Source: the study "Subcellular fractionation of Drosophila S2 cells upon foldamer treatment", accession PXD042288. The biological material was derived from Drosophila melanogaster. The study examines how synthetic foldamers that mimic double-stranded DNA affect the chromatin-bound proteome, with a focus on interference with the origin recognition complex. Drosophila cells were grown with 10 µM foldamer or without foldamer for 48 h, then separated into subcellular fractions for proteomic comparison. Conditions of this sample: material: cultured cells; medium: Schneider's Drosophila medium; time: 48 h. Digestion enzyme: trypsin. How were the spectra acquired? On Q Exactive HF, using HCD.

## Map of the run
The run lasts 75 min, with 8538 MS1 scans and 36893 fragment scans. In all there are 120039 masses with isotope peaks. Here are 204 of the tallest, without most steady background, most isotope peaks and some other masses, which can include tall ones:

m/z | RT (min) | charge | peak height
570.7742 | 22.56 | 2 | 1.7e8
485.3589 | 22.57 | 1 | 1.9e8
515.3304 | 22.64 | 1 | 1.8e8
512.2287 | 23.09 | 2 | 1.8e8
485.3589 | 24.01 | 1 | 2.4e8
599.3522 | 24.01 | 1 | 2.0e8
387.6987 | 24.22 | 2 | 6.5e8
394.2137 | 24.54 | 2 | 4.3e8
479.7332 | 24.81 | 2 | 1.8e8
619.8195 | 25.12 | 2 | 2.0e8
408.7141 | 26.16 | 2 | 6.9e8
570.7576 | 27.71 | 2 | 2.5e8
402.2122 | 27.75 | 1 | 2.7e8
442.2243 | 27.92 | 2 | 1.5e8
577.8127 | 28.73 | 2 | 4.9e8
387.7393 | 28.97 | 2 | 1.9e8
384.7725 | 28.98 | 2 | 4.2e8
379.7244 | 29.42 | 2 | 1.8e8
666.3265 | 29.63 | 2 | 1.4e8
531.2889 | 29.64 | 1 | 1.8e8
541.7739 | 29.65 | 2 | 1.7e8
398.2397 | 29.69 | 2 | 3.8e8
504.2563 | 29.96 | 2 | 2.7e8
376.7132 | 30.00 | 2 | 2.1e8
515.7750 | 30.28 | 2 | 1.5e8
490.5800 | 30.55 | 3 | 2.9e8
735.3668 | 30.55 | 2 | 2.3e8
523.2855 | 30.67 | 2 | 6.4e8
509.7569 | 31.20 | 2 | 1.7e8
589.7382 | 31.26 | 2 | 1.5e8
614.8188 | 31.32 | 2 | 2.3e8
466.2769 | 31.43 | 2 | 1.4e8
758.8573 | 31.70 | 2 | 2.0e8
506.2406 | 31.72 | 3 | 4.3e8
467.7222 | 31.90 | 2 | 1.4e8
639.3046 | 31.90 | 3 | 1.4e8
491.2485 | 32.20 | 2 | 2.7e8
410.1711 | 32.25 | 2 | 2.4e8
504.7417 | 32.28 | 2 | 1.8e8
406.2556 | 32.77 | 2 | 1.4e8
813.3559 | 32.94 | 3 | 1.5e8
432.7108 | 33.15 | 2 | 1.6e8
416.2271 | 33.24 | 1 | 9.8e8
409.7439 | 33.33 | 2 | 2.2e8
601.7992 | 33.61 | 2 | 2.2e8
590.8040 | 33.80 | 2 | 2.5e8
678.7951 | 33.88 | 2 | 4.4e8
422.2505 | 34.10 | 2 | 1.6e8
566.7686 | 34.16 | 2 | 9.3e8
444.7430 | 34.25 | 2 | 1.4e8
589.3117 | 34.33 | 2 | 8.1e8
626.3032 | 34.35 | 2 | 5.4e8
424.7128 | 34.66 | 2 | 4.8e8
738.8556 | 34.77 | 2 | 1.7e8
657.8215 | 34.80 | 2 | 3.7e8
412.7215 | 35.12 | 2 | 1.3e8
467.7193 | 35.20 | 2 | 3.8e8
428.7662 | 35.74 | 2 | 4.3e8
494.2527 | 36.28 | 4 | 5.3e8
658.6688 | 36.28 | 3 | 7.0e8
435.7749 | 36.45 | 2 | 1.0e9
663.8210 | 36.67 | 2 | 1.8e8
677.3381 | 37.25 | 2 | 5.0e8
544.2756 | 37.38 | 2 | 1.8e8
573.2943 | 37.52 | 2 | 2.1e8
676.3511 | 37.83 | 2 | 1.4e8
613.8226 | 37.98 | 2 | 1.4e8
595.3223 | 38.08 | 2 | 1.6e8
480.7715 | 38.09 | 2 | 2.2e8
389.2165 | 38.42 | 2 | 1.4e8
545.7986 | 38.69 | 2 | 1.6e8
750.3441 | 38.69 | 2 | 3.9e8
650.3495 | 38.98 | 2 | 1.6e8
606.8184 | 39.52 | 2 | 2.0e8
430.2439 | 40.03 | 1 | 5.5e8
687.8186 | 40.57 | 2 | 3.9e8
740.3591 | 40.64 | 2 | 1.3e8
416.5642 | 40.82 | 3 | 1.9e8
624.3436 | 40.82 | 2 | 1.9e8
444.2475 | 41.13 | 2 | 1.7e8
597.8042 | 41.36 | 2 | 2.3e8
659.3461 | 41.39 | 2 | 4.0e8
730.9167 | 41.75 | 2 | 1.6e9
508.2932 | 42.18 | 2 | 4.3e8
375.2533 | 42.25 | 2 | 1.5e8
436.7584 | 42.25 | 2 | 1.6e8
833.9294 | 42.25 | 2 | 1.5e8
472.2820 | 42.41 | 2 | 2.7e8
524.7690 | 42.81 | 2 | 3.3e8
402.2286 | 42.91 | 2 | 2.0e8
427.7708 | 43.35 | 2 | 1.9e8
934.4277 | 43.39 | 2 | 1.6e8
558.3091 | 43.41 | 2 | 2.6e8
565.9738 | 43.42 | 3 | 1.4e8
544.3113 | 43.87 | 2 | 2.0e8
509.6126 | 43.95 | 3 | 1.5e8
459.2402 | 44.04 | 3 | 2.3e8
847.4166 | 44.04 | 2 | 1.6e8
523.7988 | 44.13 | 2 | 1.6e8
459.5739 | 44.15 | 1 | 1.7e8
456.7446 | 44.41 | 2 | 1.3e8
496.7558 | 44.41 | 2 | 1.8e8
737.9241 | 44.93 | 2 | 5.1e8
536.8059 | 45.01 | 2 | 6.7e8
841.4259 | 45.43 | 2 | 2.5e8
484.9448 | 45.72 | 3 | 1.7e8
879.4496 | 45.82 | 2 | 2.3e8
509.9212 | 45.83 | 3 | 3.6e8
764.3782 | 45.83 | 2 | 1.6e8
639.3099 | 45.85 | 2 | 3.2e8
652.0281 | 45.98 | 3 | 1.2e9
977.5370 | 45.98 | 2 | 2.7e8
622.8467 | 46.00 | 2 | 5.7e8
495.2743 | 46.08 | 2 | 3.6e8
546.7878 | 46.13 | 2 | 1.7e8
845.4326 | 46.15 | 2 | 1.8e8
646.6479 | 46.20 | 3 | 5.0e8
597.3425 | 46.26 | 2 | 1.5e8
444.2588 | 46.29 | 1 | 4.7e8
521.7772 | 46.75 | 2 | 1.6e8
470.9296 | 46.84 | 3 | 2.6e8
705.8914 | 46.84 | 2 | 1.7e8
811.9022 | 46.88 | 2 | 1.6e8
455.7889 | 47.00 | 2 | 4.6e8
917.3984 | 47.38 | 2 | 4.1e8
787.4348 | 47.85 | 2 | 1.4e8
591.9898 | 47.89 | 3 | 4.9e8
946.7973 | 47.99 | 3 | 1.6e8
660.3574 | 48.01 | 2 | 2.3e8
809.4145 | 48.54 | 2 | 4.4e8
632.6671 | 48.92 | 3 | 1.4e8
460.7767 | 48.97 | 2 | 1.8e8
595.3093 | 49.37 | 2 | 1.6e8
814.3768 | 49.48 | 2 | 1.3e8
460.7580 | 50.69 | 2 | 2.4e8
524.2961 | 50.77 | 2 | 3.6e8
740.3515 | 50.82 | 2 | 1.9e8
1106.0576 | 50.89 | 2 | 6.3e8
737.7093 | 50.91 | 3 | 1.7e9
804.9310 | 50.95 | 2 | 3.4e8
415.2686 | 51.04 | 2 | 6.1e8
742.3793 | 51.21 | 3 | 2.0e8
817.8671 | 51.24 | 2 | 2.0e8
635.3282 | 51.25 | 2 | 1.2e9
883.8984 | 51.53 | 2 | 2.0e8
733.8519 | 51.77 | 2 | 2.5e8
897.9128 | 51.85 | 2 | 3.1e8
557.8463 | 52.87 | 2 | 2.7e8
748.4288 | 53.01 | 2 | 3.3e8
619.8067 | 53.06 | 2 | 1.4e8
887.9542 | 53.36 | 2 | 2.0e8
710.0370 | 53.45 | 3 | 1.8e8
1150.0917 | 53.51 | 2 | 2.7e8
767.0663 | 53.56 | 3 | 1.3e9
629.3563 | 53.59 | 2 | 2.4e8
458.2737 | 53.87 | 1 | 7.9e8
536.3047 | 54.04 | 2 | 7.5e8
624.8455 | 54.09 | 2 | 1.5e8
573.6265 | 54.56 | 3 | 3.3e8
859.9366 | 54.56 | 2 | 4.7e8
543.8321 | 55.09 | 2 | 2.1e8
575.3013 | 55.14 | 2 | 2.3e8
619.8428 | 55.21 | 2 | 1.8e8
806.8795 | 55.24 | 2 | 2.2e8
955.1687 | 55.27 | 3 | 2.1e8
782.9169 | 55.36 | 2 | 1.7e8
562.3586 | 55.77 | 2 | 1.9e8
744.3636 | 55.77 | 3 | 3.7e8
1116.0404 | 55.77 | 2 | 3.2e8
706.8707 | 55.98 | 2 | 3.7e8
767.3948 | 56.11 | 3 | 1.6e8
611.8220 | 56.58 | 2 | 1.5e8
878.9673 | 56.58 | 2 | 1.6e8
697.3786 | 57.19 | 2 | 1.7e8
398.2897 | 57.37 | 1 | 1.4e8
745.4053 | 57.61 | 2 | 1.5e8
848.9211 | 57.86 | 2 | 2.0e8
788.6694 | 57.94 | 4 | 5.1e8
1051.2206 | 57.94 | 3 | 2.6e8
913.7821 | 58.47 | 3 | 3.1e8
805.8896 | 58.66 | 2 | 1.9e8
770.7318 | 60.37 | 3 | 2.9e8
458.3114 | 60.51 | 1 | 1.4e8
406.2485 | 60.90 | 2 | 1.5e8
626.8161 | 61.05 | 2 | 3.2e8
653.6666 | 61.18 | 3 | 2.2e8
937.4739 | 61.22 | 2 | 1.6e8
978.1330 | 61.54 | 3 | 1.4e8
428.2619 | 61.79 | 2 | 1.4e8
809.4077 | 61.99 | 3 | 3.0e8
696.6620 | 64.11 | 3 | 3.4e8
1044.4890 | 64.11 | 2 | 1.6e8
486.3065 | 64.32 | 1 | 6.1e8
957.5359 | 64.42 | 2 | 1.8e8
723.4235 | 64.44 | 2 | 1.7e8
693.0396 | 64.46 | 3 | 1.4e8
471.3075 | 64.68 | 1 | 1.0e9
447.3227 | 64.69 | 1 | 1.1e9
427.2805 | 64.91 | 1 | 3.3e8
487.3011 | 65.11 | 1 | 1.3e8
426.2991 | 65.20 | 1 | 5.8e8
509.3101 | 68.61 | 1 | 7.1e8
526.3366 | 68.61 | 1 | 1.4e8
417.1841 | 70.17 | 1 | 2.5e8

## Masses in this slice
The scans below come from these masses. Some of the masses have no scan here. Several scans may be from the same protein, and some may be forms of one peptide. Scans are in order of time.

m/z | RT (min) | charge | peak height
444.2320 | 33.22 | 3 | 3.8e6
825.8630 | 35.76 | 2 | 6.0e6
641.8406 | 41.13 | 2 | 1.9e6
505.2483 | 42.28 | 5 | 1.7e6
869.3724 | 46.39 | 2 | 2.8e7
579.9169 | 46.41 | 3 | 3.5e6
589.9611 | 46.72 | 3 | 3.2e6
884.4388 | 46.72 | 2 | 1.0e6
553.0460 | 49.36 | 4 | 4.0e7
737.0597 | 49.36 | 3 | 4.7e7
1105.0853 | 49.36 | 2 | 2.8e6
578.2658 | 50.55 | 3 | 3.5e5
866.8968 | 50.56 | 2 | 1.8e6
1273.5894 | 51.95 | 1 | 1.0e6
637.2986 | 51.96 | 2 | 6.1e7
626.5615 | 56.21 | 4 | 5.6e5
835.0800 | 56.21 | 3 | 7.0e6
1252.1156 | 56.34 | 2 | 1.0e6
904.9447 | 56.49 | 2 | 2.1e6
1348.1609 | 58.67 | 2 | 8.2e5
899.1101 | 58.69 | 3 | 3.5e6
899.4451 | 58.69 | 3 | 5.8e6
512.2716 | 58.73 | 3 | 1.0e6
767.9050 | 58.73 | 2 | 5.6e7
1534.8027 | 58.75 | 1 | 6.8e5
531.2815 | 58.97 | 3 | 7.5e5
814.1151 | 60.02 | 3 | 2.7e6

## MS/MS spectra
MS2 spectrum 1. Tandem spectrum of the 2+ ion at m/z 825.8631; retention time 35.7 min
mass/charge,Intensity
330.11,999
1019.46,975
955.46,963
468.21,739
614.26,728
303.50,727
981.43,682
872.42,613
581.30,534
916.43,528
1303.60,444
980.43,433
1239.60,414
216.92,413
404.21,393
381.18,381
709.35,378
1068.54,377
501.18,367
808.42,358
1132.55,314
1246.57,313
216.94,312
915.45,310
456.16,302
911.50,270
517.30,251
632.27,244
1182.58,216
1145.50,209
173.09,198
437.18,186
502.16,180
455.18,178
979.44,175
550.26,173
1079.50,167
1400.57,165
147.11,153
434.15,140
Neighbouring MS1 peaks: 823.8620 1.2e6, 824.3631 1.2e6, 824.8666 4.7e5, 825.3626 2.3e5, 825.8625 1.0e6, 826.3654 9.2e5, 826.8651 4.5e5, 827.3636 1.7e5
Fragment annotation: 147.11 is y1, 173.09 is a2, 330.11 is b3-18, 501.18 is b5-18, 502.16 is b5-17, 614.26 is b6-18, 632.27 is b6, 1019.46 is y8, 1132.55 is y9, 1246.57 is y10, 1303.60 is y11
Match: EAM[Oxidation]GNIMYQLSSM[Dioxidation]K [very low, 25%] or EAM[Oxidation]GNIM[Dioxidation]YQLSSMK [very low, 15%]
Protein: V-type proton ATPase catalytic subunit A isoform 2 (Vha68-2, Q27331), if the peptide is right

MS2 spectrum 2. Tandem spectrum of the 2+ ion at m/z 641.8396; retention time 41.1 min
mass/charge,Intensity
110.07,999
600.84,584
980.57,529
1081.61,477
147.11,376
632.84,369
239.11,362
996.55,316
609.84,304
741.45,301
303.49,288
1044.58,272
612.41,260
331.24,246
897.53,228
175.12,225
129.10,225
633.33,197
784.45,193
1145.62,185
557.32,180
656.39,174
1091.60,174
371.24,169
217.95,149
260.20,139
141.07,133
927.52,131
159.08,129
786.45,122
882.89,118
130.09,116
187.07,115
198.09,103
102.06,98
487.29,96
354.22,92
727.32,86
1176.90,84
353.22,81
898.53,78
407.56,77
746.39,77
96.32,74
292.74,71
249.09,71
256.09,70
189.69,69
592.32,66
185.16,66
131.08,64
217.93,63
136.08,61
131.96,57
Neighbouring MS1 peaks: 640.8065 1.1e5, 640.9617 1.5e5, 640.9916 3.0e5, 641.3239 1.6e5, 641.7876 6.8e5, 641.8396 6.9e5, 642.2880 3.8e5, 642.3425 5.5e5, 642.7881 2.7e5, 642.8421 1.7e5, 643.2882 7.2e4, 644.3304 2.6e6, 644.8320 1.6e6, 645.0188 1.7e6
Fragment annotation: 110.07 is immonium H, 175.12 is y1, 239.11 is b2, 354.22 is y3-17, 371.24 is y3, 557.32 is y4, 609.84 is p-64(2+), 632.84 is p-18(2+), 633.33 is p-17(2+), 656.39 is y5, 784.45 is y6, 897.53 is y7, 980.57 is y8-64, 1044.58 is y8, 1145.62 is y9
Match: HTM[Oxidation]LQVWPVR [very high, 99%]
Protein: V-type proton ATPase catalytic subunit A isoform 2 (Vha68-2, Q27331) (or a close relative)

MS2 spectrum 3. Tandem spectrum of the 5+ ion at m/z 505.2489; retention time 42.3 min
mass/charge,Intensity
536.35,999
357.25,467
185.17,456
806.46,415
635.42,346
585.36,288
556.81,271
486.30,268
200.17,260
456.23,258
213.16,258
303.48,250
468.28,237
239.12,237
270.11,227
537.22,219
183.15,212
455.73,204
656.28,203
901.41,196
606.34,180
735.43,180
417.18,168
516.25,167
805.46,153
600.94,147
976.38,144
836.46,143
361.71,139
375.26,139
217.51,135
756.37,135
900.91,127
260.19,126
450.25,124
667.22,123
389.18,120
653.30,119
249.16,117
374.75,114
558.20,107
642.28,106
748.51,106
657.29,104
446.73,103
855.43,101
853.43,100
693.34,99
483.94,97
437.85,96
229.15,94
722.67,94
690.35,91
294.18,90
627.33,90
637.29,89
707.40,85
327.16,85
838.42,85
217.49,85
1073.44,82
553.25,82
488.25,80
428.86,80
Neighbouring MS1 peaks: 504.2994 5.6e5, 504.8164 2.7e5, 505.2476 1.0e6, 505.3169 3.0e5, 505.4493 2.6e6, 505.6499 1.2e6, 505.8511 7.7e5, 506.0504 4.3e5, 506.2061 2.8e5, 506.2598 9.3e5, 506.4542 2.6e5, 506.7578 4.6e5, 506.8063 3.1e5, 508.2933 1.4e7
Fragment annotation: none made
Match: no confident match

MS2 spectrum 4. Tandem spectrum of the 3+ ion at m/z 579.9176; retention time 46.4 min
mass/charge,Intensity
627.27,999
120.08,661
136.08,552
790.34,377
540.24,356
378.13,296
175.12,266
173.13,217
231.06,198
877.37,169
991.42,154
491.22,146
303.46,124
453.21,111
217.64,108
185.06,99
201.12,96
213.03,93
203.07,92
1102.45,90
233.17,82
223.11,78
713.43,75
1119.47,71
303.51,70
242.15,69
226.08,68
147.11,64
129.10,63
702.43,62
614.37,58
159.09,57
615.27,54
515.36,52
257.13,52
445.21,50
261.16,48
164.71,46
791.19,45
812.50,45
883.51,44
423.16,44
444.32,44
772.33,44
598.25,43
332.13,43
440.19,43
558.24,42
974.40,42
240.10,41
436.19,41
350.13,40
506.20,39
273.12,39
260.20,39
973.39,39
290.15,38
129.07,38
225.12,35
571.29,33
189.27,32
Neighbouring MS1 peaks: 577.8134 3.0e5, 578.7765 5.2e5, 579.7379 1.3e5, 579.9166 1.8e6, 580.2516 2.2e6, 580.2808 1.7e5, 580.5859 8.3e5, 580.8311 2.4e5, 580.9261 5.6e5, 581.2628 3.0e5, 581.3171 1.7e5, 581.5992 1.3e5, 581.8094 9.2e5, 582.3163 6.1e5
Fragment annotation: 120.08 is immonium F, 136.08 is immonium Y, 175.12 is y1, 203.07 is a2, 231.06 is b2, 233.17 is int. FL-28, 242.15 is int. LQ, 257.13 is int. QQ, 261.16 is int. FL, 273.12 is y2-17, 290.15 is y2, 350.13 is a3, 378.13 is b3, 436.19 is y3-17, 453.21 is y3, 491.22 is b4, 540.24 is y4, 615.27 is y10-18(2+), 627.27 is y5, 772.33 is y6-18, 790.34 is y6, 877.37 is y7, 991.42 is y8, 1102.45 is y9-17, 1119.47 is y9
Match: DDFLQQNSYSSYDR [very high, 99%]
Protein: V-type proton ATPase catalytic subunit A isoform 2 (Vha68-2, Q27331)

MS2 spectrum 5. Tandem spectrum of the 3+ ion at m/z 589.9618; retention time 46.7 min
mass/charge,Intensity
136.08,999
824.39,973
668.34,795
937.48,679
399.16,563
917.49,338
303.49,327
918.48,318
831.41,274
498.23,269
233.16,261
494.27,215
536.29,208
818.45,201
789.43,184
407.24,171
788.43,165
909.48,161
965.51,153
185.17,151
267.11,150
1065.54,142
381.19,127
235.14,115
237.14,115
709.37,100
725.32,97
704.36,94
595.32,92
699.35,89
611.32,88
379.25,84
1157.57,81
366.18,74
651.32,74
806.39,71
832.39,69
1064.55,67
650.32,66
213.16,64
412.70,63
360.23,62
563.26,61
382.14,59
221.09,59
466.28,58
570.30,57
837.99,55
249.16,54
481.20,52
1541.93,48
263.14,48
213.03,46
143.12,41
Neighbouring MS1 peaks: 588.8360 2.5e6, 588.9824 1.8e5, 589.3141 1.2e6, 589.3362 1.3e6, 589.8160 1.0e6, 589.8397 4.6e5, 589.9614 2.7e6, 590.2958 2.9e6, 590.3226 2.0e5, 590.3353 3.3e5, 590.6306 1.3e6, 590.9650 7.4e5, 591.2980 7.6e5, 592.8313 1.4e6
Fragment annotation: 136.08 is immonium Y, 185.17 is int. LV-28, 213.16 is int. LV, 221.09 is int. YG, 237.14 is int. VH, 267.11 is int. HE, 366.18 is int. VHE, 381.19 is b4, 382.14 is y3-17, 399.16 is y3, 407.24 is int. GLVH, 412.70 is b9(2+), 466.28 is a5, 481.20 is y4-17, 494.27 is b5, 498.23 is y4, 595.32 is b6, 611.32 is y5, 650.32 is y6-18, 651.32 is y6-17, 668.34 is y6, 709.37 is b8, 806.39 is y15(2+), 824.39 is b9, 831.41 is y7, 909.48 is a10, 937.48 is b10, 1157.57 is b12
Match: VGSHITGGDLYGLVHEN [very high, 99%]
Protein: V-type proton ATPase catalytic subunit A isoform 2 (Vha68-2, Q27331)

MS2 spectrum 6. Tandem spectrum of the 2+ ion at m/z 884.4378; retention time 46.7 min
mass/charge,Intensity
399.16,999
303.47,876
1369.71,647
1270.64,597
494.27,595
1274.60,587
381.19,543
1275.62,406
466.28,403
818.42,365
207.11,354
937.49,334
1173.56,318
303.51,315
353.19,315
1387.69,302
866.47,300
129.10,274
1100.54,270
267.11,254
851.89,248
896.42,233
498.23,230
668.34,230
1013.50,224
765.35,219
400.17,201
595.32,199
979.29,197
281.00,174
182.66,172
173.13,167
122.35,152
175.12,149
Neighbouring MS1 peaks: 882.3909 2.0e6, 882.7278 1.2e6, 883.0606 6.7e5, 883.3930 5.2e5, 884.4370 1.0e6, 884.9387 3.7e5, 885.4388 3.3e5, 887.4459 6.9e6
Same neutral mass as scan 5, in a different charge state and at about the same time. The peaks in common include scan 5's b4, b5, b6, b10, y3, y4 and y6.
Fragment annotation: 129.10 is a2, 267.11 is int. HE, 353.19 is a4, 381.19 is b4, 399.16 is y3, 466.28 is a5, 494.27 is b5, 498.23 is y4, 595.32 is b6, 668.34 is y6, 818.42 is b16(2+), 937.49 is b10, 1100.54 is b11, 1173.56 is y11, 1270.64 is b13, 1274.60 is y12, 1369.71 is b14, 1387.69 is y13
Match: VGSHITGGDLYGLVHEN [very high, 99%]
Protein: V-type proton ATPase catalytic subunit A isoform 2 (Vha68-2, Q27331)

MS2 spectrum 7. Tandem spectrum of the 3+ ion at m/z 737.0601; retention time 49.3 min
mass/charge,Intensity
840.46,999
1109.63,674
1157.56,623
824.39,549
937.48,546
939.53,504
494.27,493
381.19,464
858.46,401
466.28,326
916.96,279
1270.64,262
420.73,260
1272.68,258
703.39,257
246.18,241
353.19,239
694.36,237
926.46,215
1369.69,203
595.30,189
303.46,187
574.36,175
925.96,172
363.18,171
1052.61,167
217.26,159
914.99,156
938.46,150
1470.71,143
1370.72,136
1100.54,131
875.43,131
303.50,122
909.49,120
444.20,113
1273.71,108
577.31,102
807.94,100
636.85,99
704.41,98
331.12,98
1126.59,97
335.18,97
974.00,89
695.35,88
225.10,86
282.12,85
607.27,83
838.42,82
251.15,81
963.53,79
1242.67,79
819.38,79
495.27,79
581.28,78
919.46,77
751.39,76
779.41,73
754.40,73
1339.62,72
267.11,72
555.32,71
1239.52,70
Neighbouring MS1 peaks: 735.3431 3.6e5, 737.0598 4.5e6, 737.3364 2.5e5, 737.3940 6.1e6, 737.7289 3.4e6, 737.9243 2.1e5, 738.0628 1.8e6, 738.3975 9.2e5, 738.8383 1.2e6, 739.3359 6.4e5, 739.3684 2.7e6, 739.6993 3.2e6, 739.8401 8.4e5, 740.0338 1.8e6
Compared with scan 5, the neutral mass is about 441.29 Da heavier. Recurring here: scan 5's b4, b5, b9, b10 and b12. Moved by the same mass: that scan's y3 to 840.46 (y7 here), y4 to 939.53 (y8 here), y5 to 1052.61 (y9 here), y6 to 1109.63 (y10 here).
Fragment annotation: 225.10 is int. SH, 246.18 is y2, 251.15 is int. HI, 267.11 is int. HE, 282.12 is int. GSH, 331.12 is int. TGGD, 353.19 is a4, 363.18 is b4-18, 381.19 is b4, 420.73 is y7(2+), 466.28 is a5, 494.27 is b5, 555.32 is y10(2+), 574.36 is y5, 577.31 is b6-18, 636.85 is y11(2+), 703.39 is y6, 779.41 is y14(2+), 824.39 is b9, 840.46 is y7, 858.46 is y16(2+), 875.43 is b17(2+), 914.99 is y17(2+), 916.96 is b18-18(2+), 919.46 is b10-18, 925.96 is b18(2+), 926.46 is b18(2+) iso1, 937.48 is b10, 939.53 is y8, 1052.61 is y9, 1100.54 is b11, 1109.63 is y10, 1157.56 is b12, 1270.64 is b13
Match: VGSHITGGDLYGLVHENTLVK [very high, 99%]
Protein: V-type proton ATPase catalytic subunit A isoform 2 (Vha68-2, Q27331)

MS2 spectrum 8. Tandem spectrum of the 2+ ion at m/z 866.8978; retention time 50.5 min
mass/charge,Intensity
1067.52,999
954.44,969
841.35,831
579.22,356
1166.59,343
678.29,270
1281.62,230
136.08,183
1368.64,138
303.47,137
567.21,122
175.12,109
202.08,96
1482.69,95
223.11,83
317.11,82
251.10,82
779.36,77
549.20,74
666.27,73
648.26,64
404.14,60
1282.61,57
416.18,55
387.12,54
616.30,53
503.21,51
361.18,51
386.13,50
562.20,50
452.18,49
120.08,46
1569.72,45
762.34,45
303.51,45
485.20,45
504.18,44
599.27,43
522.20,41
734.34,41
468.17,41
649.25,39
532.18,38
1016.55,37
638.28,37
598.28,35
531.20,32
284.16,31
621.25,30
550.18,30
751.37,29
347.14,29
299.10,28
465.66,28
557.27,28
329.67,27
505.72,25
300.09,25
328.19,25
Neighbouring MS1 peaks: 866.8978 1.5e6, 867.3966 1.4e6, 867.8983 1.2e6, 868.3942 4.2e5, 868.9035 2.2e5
Fragment annotation: 136.08 is immonium Y, 175.12 is y1, 202.08 is int. SN, 223.11 is a2, 251.10 is b2, 299.10 is int. NSD-18, 317.11 is int. NSD, 328.19 is int. DVI, 347.14 is b3-18, 361.18 is y3, 404.14 is int. SNSD, 416.18 is int. NSDV, 452.18 is b4, 522.20 is y4, 549.20 is b5-18, 550.18 is b5-17, 562.20 is y5-17, 567.21 is b5, 579.22 is y5, 638.28 is a6, 648.26 is b6-18, 649.25 is b6-17, 666.27 is b6, 678.29 is y6, 751.37 is a7, 762.34 is b7-17, 779.36 is b7, 841.35 is y7, 954.44 is y8, 1067.52 is y9, 1166.59 is y10, 1281.62 is y11, 1368.64 is y12, 1482.69 is y13, 1569.72 is y14
Match: YSNSDVIIYVGC[+58.0055]GER [high, 90%]
Protein: V-type proton ATPase catalytic subunit A isoform 2 (Vha68-2, Q27331) (or a close relative)

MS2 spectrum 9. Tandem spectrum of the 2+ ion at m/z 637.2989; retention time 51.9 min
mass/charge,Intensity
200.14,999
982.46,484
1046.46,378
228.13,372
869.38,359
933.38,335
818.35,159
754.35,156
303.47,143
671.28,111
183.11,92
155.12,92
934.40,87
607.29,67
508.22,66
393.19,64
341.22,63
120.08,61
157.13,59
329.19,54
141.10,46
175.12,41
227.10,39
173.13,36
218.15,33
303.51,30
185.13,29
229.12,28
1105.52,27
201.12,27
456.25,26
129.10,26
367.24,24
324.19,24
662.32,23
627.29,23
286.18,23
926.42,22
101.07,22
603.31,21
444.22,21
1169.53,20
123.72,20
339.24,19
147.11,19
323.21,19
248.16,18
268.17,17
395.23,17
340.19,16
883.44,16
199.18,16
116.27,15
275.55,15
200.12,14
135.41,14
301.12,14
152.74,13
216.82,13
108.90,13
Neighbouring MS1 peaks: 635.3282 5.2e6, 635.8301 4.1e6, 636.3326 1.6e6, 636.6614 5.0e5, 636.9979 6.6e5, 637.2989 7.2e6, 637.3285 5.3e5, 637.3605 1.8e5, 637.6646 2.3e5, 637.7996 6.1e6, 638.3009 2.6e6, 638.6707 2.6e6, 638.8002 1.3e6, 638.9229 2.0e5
Fragment annotation: 120.08 is immonium F, 175.12 is y1, 200.14 is a2, 201.12 is int. ID-28, 228.13 is b2, 229.12 is int. ID, 323.21 is b3-18, 324.19 is b3-17, 329.19 is y3-64, 341.22 is b3, 393.19 is y3, 444.22 is y4-64, 456.25 is b4, 508.22 is y4, 607.29 is y5-64, 671.28 is y5, 754.35 is y6-64, 818.35 is y6, 869.38 is y7-64, 933.38 is y7, 982.46 is y8-64, 1046.46 is y8
Match: NIIDFYDM[Oxidation]AR [very high, 99%]
Protein: V-type proton ATPase catalytic subunit A isoform 2 (Vha68-2, Q27331)

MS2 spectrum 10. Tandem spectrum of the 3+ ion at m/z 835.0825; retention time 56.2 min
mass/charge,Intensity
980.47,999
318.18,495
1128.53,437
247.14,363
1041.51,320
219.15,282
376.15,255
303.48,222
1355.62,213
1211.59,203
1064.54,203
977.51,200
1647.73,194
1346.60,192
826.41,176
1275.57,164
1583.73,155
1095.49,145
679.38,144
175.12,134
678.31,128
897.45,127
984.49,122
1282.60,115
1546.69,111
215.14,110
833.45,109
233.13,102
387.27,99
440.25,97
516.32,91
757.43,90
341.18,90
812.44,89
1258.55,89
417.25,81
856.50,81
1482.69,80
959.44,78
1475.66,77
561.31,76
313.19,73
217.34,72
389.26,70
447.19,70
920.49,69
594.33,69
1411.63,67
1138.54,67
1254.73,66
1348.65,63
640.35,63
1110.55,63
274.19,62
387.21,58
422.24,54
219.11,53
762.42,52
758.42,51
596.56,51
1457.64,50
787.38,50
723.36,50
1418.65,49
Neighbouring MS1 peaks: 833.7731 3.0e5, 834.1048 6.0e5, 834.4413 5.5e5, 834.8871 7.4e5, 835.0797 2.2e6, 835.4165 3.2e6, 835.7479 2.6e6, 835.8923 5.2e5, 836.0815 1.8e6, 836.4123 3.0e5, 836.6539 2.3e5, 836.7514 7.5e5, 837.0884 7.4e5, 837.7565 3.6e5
Fragment annotation: 175.12 is y1, 219.11 is int. FA, 219.15 is a2, 247.14 is b2, 274.19 is y2, 318.18 is b3, 341.18 is int. VSGP, 387.27 is y3, 389.26 is a4, 417.25 is b4, 516.32 is y4, 561.31 is b6, 640.35 is b7-18, 679.38 is y5, 757.43 is b8, 826.41 is y6, 833.45 is y7-64, 856.50 is b9, 897.45 is y7, 920.49 is y8-64, 977.51 is y9-64, 984.49 is y8, 1041.51 is y9, 1064.54 is y10-64, 1110.55 is y10-18, 1128.53 is y10, 1258.55 is y11-17, 1275.57 is y11, 1282.60 is y12-64, 1346.60 is y12, 1457.64 is y13-18, 1475.66 is y13, 1482.69 is y14-64, 1546.69 is y14, 1583.73 is y15-64, 1647.73 is y15
Match: VFAVSGPVVTAEAM[Oxidation]SGSAM[Oxidation]YELVR [very high, 99%]
Protein: V-type proton ATPase catalytic subunit A isoform 2 (Vha68-2, Q27331)

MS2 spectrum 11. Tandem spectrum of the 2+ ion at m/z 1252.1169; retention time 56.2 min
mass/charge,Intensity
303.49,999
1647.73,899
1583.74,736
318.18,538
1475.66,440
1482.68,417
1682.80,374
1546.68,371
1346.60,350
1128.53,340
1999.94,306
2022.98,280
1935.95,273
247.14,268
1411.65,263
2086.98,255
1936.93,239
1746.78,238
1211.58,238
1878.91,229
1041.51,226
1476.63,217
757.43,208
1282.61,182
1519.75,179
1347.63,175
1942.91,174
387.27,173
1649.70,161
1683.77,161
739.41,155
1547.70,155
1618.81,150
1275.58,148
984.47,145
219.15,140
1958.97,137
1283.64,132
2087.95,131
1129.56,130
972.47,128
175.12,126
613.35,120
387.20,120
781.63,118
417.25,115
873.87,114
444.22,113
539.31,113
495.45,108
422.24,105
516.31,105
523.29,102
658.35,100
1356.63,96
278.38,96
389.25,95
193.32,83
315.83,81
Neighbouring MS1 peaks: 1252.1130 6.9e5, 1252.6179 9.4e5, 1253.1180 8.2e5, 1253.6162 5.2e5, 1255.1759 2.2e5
The same neutral mass as scan 10, at another charge and at about the same time. Shared peaks include scan 10's y8, y9, y10, y11, y12, y13, y14 and y15.
Fragment annotation: 175.12 is y1, 219.15 is a2, 247.14 is b2, 318.18 is b3, 387.27 is y3, 389.25 is a4, 417.25 is b4, 516.31 is y4, 658.35 is b7, 739.41 is b8-18, 757.43 is b8, 984.47 is y8, 1041.51 is y9, 1128.53 is y10, 1275.58 is y11, 1282.61 is y12-64, 1346.60 is y12, 1411.65 is y13-64, 1475.66 is y13, 1482.68 is y14-64, 1519.75 is b16, 1546.68 is y14, 1583.74 is y15-64, 1647.73 is y15, 1682.80 is y16-64, 1746.78 is y16, 1878.91 is y18-64, 1935.95 is y19-64, 1942.91 is y18, 1999.94 is y19, 2022.98 is y20-64, 2086.98 is y20
Match: VFAVSGPVVTAEAM[Oxidation]SGSAM[Oxidation]YELVR [very high, 99%]
Protein: V-type proton ATPase catalytic subunit A isoform 2 (Vha68-2, Q27331)

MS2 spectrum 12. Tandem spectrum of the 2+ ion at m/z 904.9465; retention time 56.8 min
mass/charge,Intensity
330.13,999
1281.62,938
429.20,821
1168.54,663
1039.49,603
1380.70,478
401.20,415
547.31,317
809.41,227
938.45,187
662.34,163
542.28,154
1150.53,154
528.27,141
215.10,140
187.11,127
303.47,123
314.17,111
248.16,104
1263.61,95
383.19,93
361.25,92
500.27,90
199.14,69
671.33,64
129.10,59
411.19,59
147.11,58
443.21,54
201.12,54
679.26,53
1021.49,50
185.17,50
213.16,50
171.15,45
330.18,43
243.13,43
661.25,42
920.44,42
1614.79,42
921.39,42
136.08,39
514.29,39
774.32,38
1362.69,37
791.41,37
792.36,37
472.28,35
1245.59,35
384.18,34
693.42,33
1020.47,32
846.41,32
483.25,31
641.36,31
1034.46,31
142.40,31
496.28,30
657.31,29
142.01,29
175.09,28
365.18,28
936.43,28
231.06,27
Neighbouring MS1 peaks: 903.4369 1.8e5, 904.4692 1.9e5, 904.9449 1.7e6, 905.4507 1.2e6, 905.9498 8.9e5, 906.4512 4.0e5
Fragment annotation: 129.10 is y1-18, 147.11 is y1, 171.15 is int. VV-28, 185.17 is int. VL-28, 187.11 is a2, 199.14 is int. VV, 213.16 is int. VL, 215.10 is b2, 231.06 is int. DD, 243.13 is int. LE, 248.16 is y2, 314.17 is int. DVV, 330.13 is b3, 361.25 is y3, 401.20 is a4, 411.19 is b4-18, 429.20 is b4, 472.28 is y4-18, 500.27 is a5, 528.27 is b5, 547.31 is y5, 662.34 is y6, 809.41 is y7, 846.41 is y15-18(2+), 920.44 is y8-18, 938.45 is y8, 1021.49 is y9-18, 1039.49 is y9, 1150.53 is y10-18, 1168.54 is y10, 1263.61 is y11-18, 1281.62 is y11, 1362.69 is y12-18, 1380.70 is y12
Match: VDDVVLETEFDGEITK [very high, 99%]
Protein: V-type proton ATPase catalytic subunit A isoform 2 (Vha68-2, Q27331)

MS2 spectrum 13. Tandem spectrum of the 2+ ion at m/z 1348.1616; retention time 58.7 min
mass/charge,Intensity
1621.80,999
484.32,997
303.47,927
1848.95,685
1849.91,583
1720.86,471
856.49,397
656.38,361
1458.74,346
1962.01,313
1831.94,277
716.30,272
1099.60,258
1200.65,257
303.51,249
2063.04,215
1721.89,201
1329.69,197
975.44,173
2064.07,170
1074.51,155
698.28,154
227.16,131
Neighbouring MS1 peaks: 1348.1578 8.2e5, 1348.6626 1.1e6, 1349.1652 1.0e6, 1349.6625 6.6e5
Fragment annotation: 484.32 is y4, 656.38 is y6, 716.30 is b7-18, 856.49 is y8, 975.44 is b9, 1074.51 is b10, 1099.60 is y11, 1200.65 is y12, 1329.69 is y13, 1458.74 is y14, 1621.80 is y15, 1720.86 is y16, 1831.94 is y17-17, 1848.95 is y17, 1962.01 is y18, 2063.04 is y19
Match: LEGDM[Oxidation]ATIQVYEETSGVTVGDPVLR [very high, 99%]
Protein: V-type proton ATPase catalytic subunit A isoform 2 (Vha68-2, Q27331) (or a close relative)

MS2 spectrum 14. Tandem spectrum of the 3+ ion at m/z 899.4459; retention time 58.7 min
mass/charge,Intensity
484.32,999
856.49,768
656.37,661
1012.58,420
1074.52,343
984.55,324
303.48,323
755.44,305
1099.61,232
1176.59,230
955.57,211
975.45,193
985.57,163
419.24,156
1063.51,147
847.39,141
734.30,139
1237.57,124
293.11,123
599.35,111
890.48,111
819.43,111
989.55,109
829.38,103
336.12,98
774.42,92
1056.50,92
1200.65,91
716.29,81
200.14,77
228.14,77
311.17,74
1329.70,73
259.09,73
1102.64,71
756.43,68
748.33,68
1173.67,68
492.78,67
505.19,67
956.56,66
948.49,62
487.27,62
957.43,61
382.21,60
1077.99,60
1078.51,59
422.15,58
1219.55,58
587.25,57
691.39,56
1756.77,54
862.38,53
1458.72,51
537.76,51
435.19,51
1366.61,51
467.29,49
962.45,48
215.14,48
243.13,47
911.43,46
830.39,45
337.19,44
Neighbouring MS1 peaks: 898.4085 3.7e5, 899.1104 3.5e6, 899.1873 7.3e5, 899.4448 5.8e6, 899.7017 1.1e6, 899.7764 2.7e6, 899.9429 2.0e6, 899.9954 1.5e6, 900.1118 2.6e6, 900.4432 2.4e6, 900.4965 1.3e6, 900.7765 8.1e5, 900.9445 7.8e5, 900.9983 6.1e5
Fragment annotation: 200.14 is int. QV-28, 215.14 is a2, 228.14 is int. QV, 243.13 is b2, 259.09 is int. EE, 293.11 is int. YE, 422.15 is int. YEE, 467.29 is y4-17, 484.32 is y4, 599.35 is y5, 656.37 is y6, 716.29 is b7-18, 734.30 is b7, 755.44 is y7, 829.38 is b8-18, 847.39 is b8, 856.49 is y8, 955.57 is y9, 957.43 is b9-18, 975.45 is b9, 1012.58 is y10, 1056.50 is b10-18, 1074.52 is b10, 1099.61 is y11, 1200.65 is y12, 1219.55 is b11-18, 1237.57 is b11, 1329.70 is y13, 1366.61 is b12, 1458.72 is y14
Match: LEGDM[Oxidation]ATIQVYEETSGVTVGDPVLR as its M+1 isotope [very high, 99%]
Protein: V-type proton ATPase catalytic subunit A isoform 2 (Vha68-2, Q27331) (or a close relative)

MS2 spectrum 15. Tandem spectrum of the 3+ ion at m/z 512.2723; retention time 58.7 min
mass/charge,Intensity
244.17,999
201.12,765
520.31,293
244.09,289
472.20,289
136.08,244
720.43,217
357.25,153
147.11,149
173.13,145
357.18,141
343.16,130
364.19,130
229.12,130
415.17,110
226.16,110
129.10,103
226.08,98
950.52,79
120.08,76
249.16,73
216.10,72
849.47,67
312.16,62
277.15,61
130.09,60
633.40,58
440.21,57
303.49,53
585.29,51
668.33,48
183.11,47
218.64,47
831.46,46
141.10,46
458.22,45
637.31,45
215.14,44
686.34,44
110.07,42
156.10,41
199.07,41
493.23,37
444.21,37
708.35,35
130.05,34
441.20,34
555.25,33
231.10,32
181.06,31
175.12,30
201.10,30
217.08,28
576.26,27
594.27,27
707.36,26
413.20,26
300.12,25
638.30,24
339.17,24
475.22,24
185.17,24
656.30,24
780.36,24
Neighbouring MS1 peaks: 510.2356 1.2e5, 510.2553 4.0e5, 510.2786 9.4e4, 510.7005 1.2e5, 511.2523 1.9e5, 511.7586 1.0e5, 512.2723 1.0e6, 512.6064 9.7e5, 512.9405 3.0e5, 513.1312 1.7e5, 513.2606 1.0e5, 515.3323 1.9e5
Fragment annotation: 129.10 is y1-18, 130.09 is y1-17, 136.08 is immonium Y, 147.11 is y1, 199.07 is int. ES-18, 201.12 is a2, 215.14 is int. LT, 216.10 is int. NE-28, 217.08 is int. ES, 226.08 is int. NE-18, 226.16 is y2-18, 229.12 is b2, 231.10 is int. TE, 244.09 is int. NE, 244.17 is y2, 249.16 is int. IY-28, 277.15 is int. IY, 339.17 is int. INE-18, 343.16 is b3, 357.18 is int. INE, 357.25 is y3, 364.19 is int. SIY, 444.21 is a4, 458.22 is int. NELT, 472.20 is b4, 493.23 is int. ESIY, 520.31 is y4, 585.29 is b5, 633.40 is y5, 668.33 is b6-18, 686.34 is b6, 720.43 is y6, 831.46 is y7-18, 849.47 is y7, 950.52 is y8
Match: DINELTESIYIPK [very high, 99%]
Protein: V-type proton ATPase catalytic subunit A isoform 2 (Vha68-2, Q27331)

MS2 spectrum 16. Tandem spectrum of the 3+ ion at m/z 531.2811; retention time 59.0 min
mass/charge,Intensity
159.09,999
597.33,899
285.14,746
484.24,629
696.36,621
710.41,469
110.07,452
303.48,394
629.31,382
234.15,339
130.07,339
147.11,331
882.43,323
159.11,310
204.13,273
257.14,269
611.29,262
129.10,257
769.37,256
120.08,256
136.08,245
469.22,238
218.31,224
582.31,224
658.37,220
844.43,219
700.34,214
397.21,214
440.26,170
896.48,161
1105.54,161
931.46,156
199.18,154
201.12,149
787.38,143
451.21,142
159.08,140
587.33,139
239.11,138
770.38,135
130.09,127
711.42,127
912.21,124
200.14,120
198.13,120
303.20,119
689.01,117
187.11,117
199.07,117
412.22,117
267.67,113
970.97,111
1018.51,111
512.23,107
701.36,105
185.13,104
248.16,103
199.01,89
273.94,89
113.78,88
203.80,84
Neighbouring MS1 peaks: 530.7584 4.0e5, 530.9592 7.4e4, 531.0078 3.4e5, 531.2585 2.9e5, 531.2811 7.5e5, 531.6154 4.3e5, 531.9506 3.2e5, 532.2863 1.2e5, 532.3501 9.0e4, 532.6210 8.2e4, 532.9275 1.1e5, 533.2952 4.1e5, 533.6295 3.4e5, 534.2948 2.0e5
Fragment annotation: 110.07 is immonium H, 120.08 is immonium F, 129.10 is y1-18, 130.09 is y1-17, 136.08 is immonium Y, 147.11 is y1, 159.09 is immonium W, 201.12 is int. SI, 234.15 is y2, 257.14 is a2, 285.14 is b2, 397.21 is y3, 412.22 is int. PSIN, 451.21 is b4-18, 469.22 is b4, 484.24 is y4, 582.31 is b5, 597.33 is y5, 696.36 is b6, 710.41 is y6, 882.43 is b7, 896.48 is y7
Match: HFPSINWLISYSK [very high, 99%]
Protein: V-type proton ATPase catalytic subunit A isoform 2 (Vha68-2, Q27331) (or a close relative)

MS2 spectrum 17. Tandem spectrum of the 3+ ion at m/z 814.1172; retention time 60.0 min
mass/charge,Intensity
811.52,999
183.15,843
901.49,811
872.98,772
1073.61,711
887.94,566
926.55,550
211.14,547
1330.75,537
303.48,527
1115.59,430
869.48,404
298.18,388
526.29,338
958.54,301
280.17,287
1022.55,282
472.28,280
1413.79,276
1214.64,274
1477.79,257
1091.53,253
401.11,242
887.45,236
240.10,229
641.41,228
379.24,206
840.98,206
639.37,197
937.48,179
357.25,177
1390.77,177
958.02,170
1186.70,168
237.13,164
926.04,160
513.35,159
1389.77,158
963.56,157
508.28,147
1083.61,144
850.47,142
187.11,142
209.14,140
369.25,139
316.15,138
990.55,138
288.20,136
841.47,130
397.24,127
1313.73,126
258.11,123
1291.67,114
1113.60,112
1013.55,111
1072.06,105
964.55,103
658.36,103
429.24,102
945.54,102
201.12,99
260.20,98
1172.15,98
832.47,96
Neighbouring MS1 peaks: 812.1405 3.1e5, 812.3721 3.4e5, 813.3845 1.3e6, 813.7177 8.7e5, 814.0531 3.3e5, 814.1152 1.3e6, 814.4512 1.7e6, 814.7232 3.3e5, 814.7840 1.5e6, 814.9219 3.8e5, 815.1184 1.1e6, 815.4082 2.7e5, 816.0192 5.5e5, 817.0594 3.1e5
Fragment annotation: 183.15 is a2, 187.11 is int. SV, 201.12 is int. LS, 211.14 is b2, 260.20 is y2, 280.17 is b3-18, 298.18 is b3, 316.15 is int. SVE, 357.25 is y3, 369.25 is a4, 379.24 is b4-18, 397.24 is b4, 429.24 is int. LSVE, 508.28 is b5-18, 513.35 is y4, 526.29 is b5, 639.37 is b6, 641.41 is y5, 811.52 is y7, 832.47 is b9-18, 840.98 is y16-64(2+), 850.47 is b9, 869.48 is y17-64(2+), 872.98 is y16(2+), 901.49 is y17(2+), 926.04 is y18-64(2+), 926.55 is y8, 945.54 is b10-18, 958.02 is y18(2+), 963.56 is b10, 990.55 is y19-64(2+), 1013.55 is y19-18(2+), 1022.55 is y19(2+), 1073.61 is y9, 1115.59 is y21(2+), 1172.15 is y22(2+), 1186.70 is y10, 1313.73 is y12-17, 1330.75 is y12, 1413.79 is y13-64, 1477.79 is y13
Match: PLSVELGPGIM[Oxidation]GSIFDGIQRPLK [very high, 99%]
Protein: V-type proton ATPase catalytic subunit A isoform 2 (Vha68-2, Q27331)

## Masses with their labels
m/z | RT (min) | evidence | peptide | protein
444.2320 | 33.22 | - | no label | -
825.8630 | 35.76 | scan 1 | EAM[Oxidation]GNIMYQLSSM[Dioxidation]K (only a guess) | Vha68-2, if the peptide is right
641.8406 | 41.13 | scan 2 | HTM[Oxidation]LQVWPVR | Vha68-2 (or a close relative)
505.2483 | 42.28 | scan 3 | no label | -
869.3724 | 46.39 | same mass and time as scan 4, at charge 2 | DDFLQQNSYSSYDR | Vha68-2
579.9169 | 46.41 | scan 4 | DDFLQQNSYSSYDR | Vha68-2
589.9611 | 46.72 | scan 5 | VGSHITGGDLYGLVHEN | Vha68-2
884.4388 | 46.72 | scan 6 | VGSHITGGDLYGLVHEN | Vha68-2
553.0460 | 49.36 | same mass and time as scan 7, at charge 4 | VGSHITGGDLYGLVHENTLVK | Vha68-2
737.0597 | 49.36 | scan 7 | VGSHITGGDLYGLVHENTLVK | Vha68-2
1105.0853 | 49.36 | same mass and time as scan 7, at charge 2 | VGSHITGGDLYGLVHENTLVK | Vha68-2
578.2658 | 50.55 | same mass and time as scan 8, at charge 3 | YSNSDVIIYVGC[+58.0055]GER | Vha68-2 (or a close relative)
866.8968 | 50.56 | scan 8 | YSNSDVIIYVGC[+58.0055]GER | Vha68-2 (or a close relative)
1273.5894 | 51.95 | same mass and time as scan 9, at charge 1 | NIIDFYDM[Oxidation]AR | Vha68-2
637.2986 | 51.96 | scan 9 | NIIDFYDM[Oxidation]AR | Vha68-2
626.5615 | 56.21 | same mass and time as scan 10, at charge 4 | VFAVSGPVVTAEAM[Oxidation]SGSAM[Oxidation]YELVR | Vha68-2
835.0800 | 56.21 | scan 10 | VFAVSGPVVTAEAM[Oxidation]SGSAM[Oxidation]YELVR | Vha68-2
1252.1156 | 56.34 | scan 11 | VFAVSGPVVTAEAM[Oxidation]SGSAM[Oxidation]YELVR | Vha68-2
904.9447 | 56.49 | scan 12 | VDDVVLETEFDGEITK | Vha68-2
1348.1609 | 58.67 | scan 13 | LEGDM[Oxidation]ATIQVYEETSGVTVGDPVLR | Vha68-2 (or a close relative)
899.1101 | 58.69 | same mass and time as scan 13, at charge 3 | LEGDM[Oxidation]ATIQVYEETSGVTVGDPVLR | Vha68-2 (or a close relative)
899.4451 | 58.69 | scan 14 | LEGDM[Oxidation]ATIQVYEETSGVTVGDPVLR as its M+1 isotope | Vha68-2 (or a close relative)
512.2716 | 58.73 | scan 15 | DINELTESIYIPK | Vha68-2
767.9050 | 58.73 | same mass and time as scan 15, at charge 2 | DINELTESIYIPK | Vha68-2
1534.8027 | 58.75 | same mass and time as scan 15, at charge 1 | DINELTESIYIPK | Vha68-2
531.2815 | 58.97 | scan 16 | HFPSINWLISYSK | Vha68-2 (or a close relative)
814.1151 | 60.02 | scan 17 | PLSVELGPGIM[Oxidation]GSIFDGIQRPLK | Vha68-2

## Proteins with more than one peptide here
- Scans 2, 4, 5, 6, 7, 8, 9, 10, 11, 12, 13, 14, 15, 16 and 17: 12 peptides of V-type proton ATPase catalytic subunit A isoform 2 (Vha68-2, Q27331). These scans cover residues 19-42, 55-79, 83-118, 140-160, 184-209, 263-277, 441-453, 514-527 and 540-549 of its 614 residues. 4 of the peptides could also come from a close relative. Scan 1 may belong here too.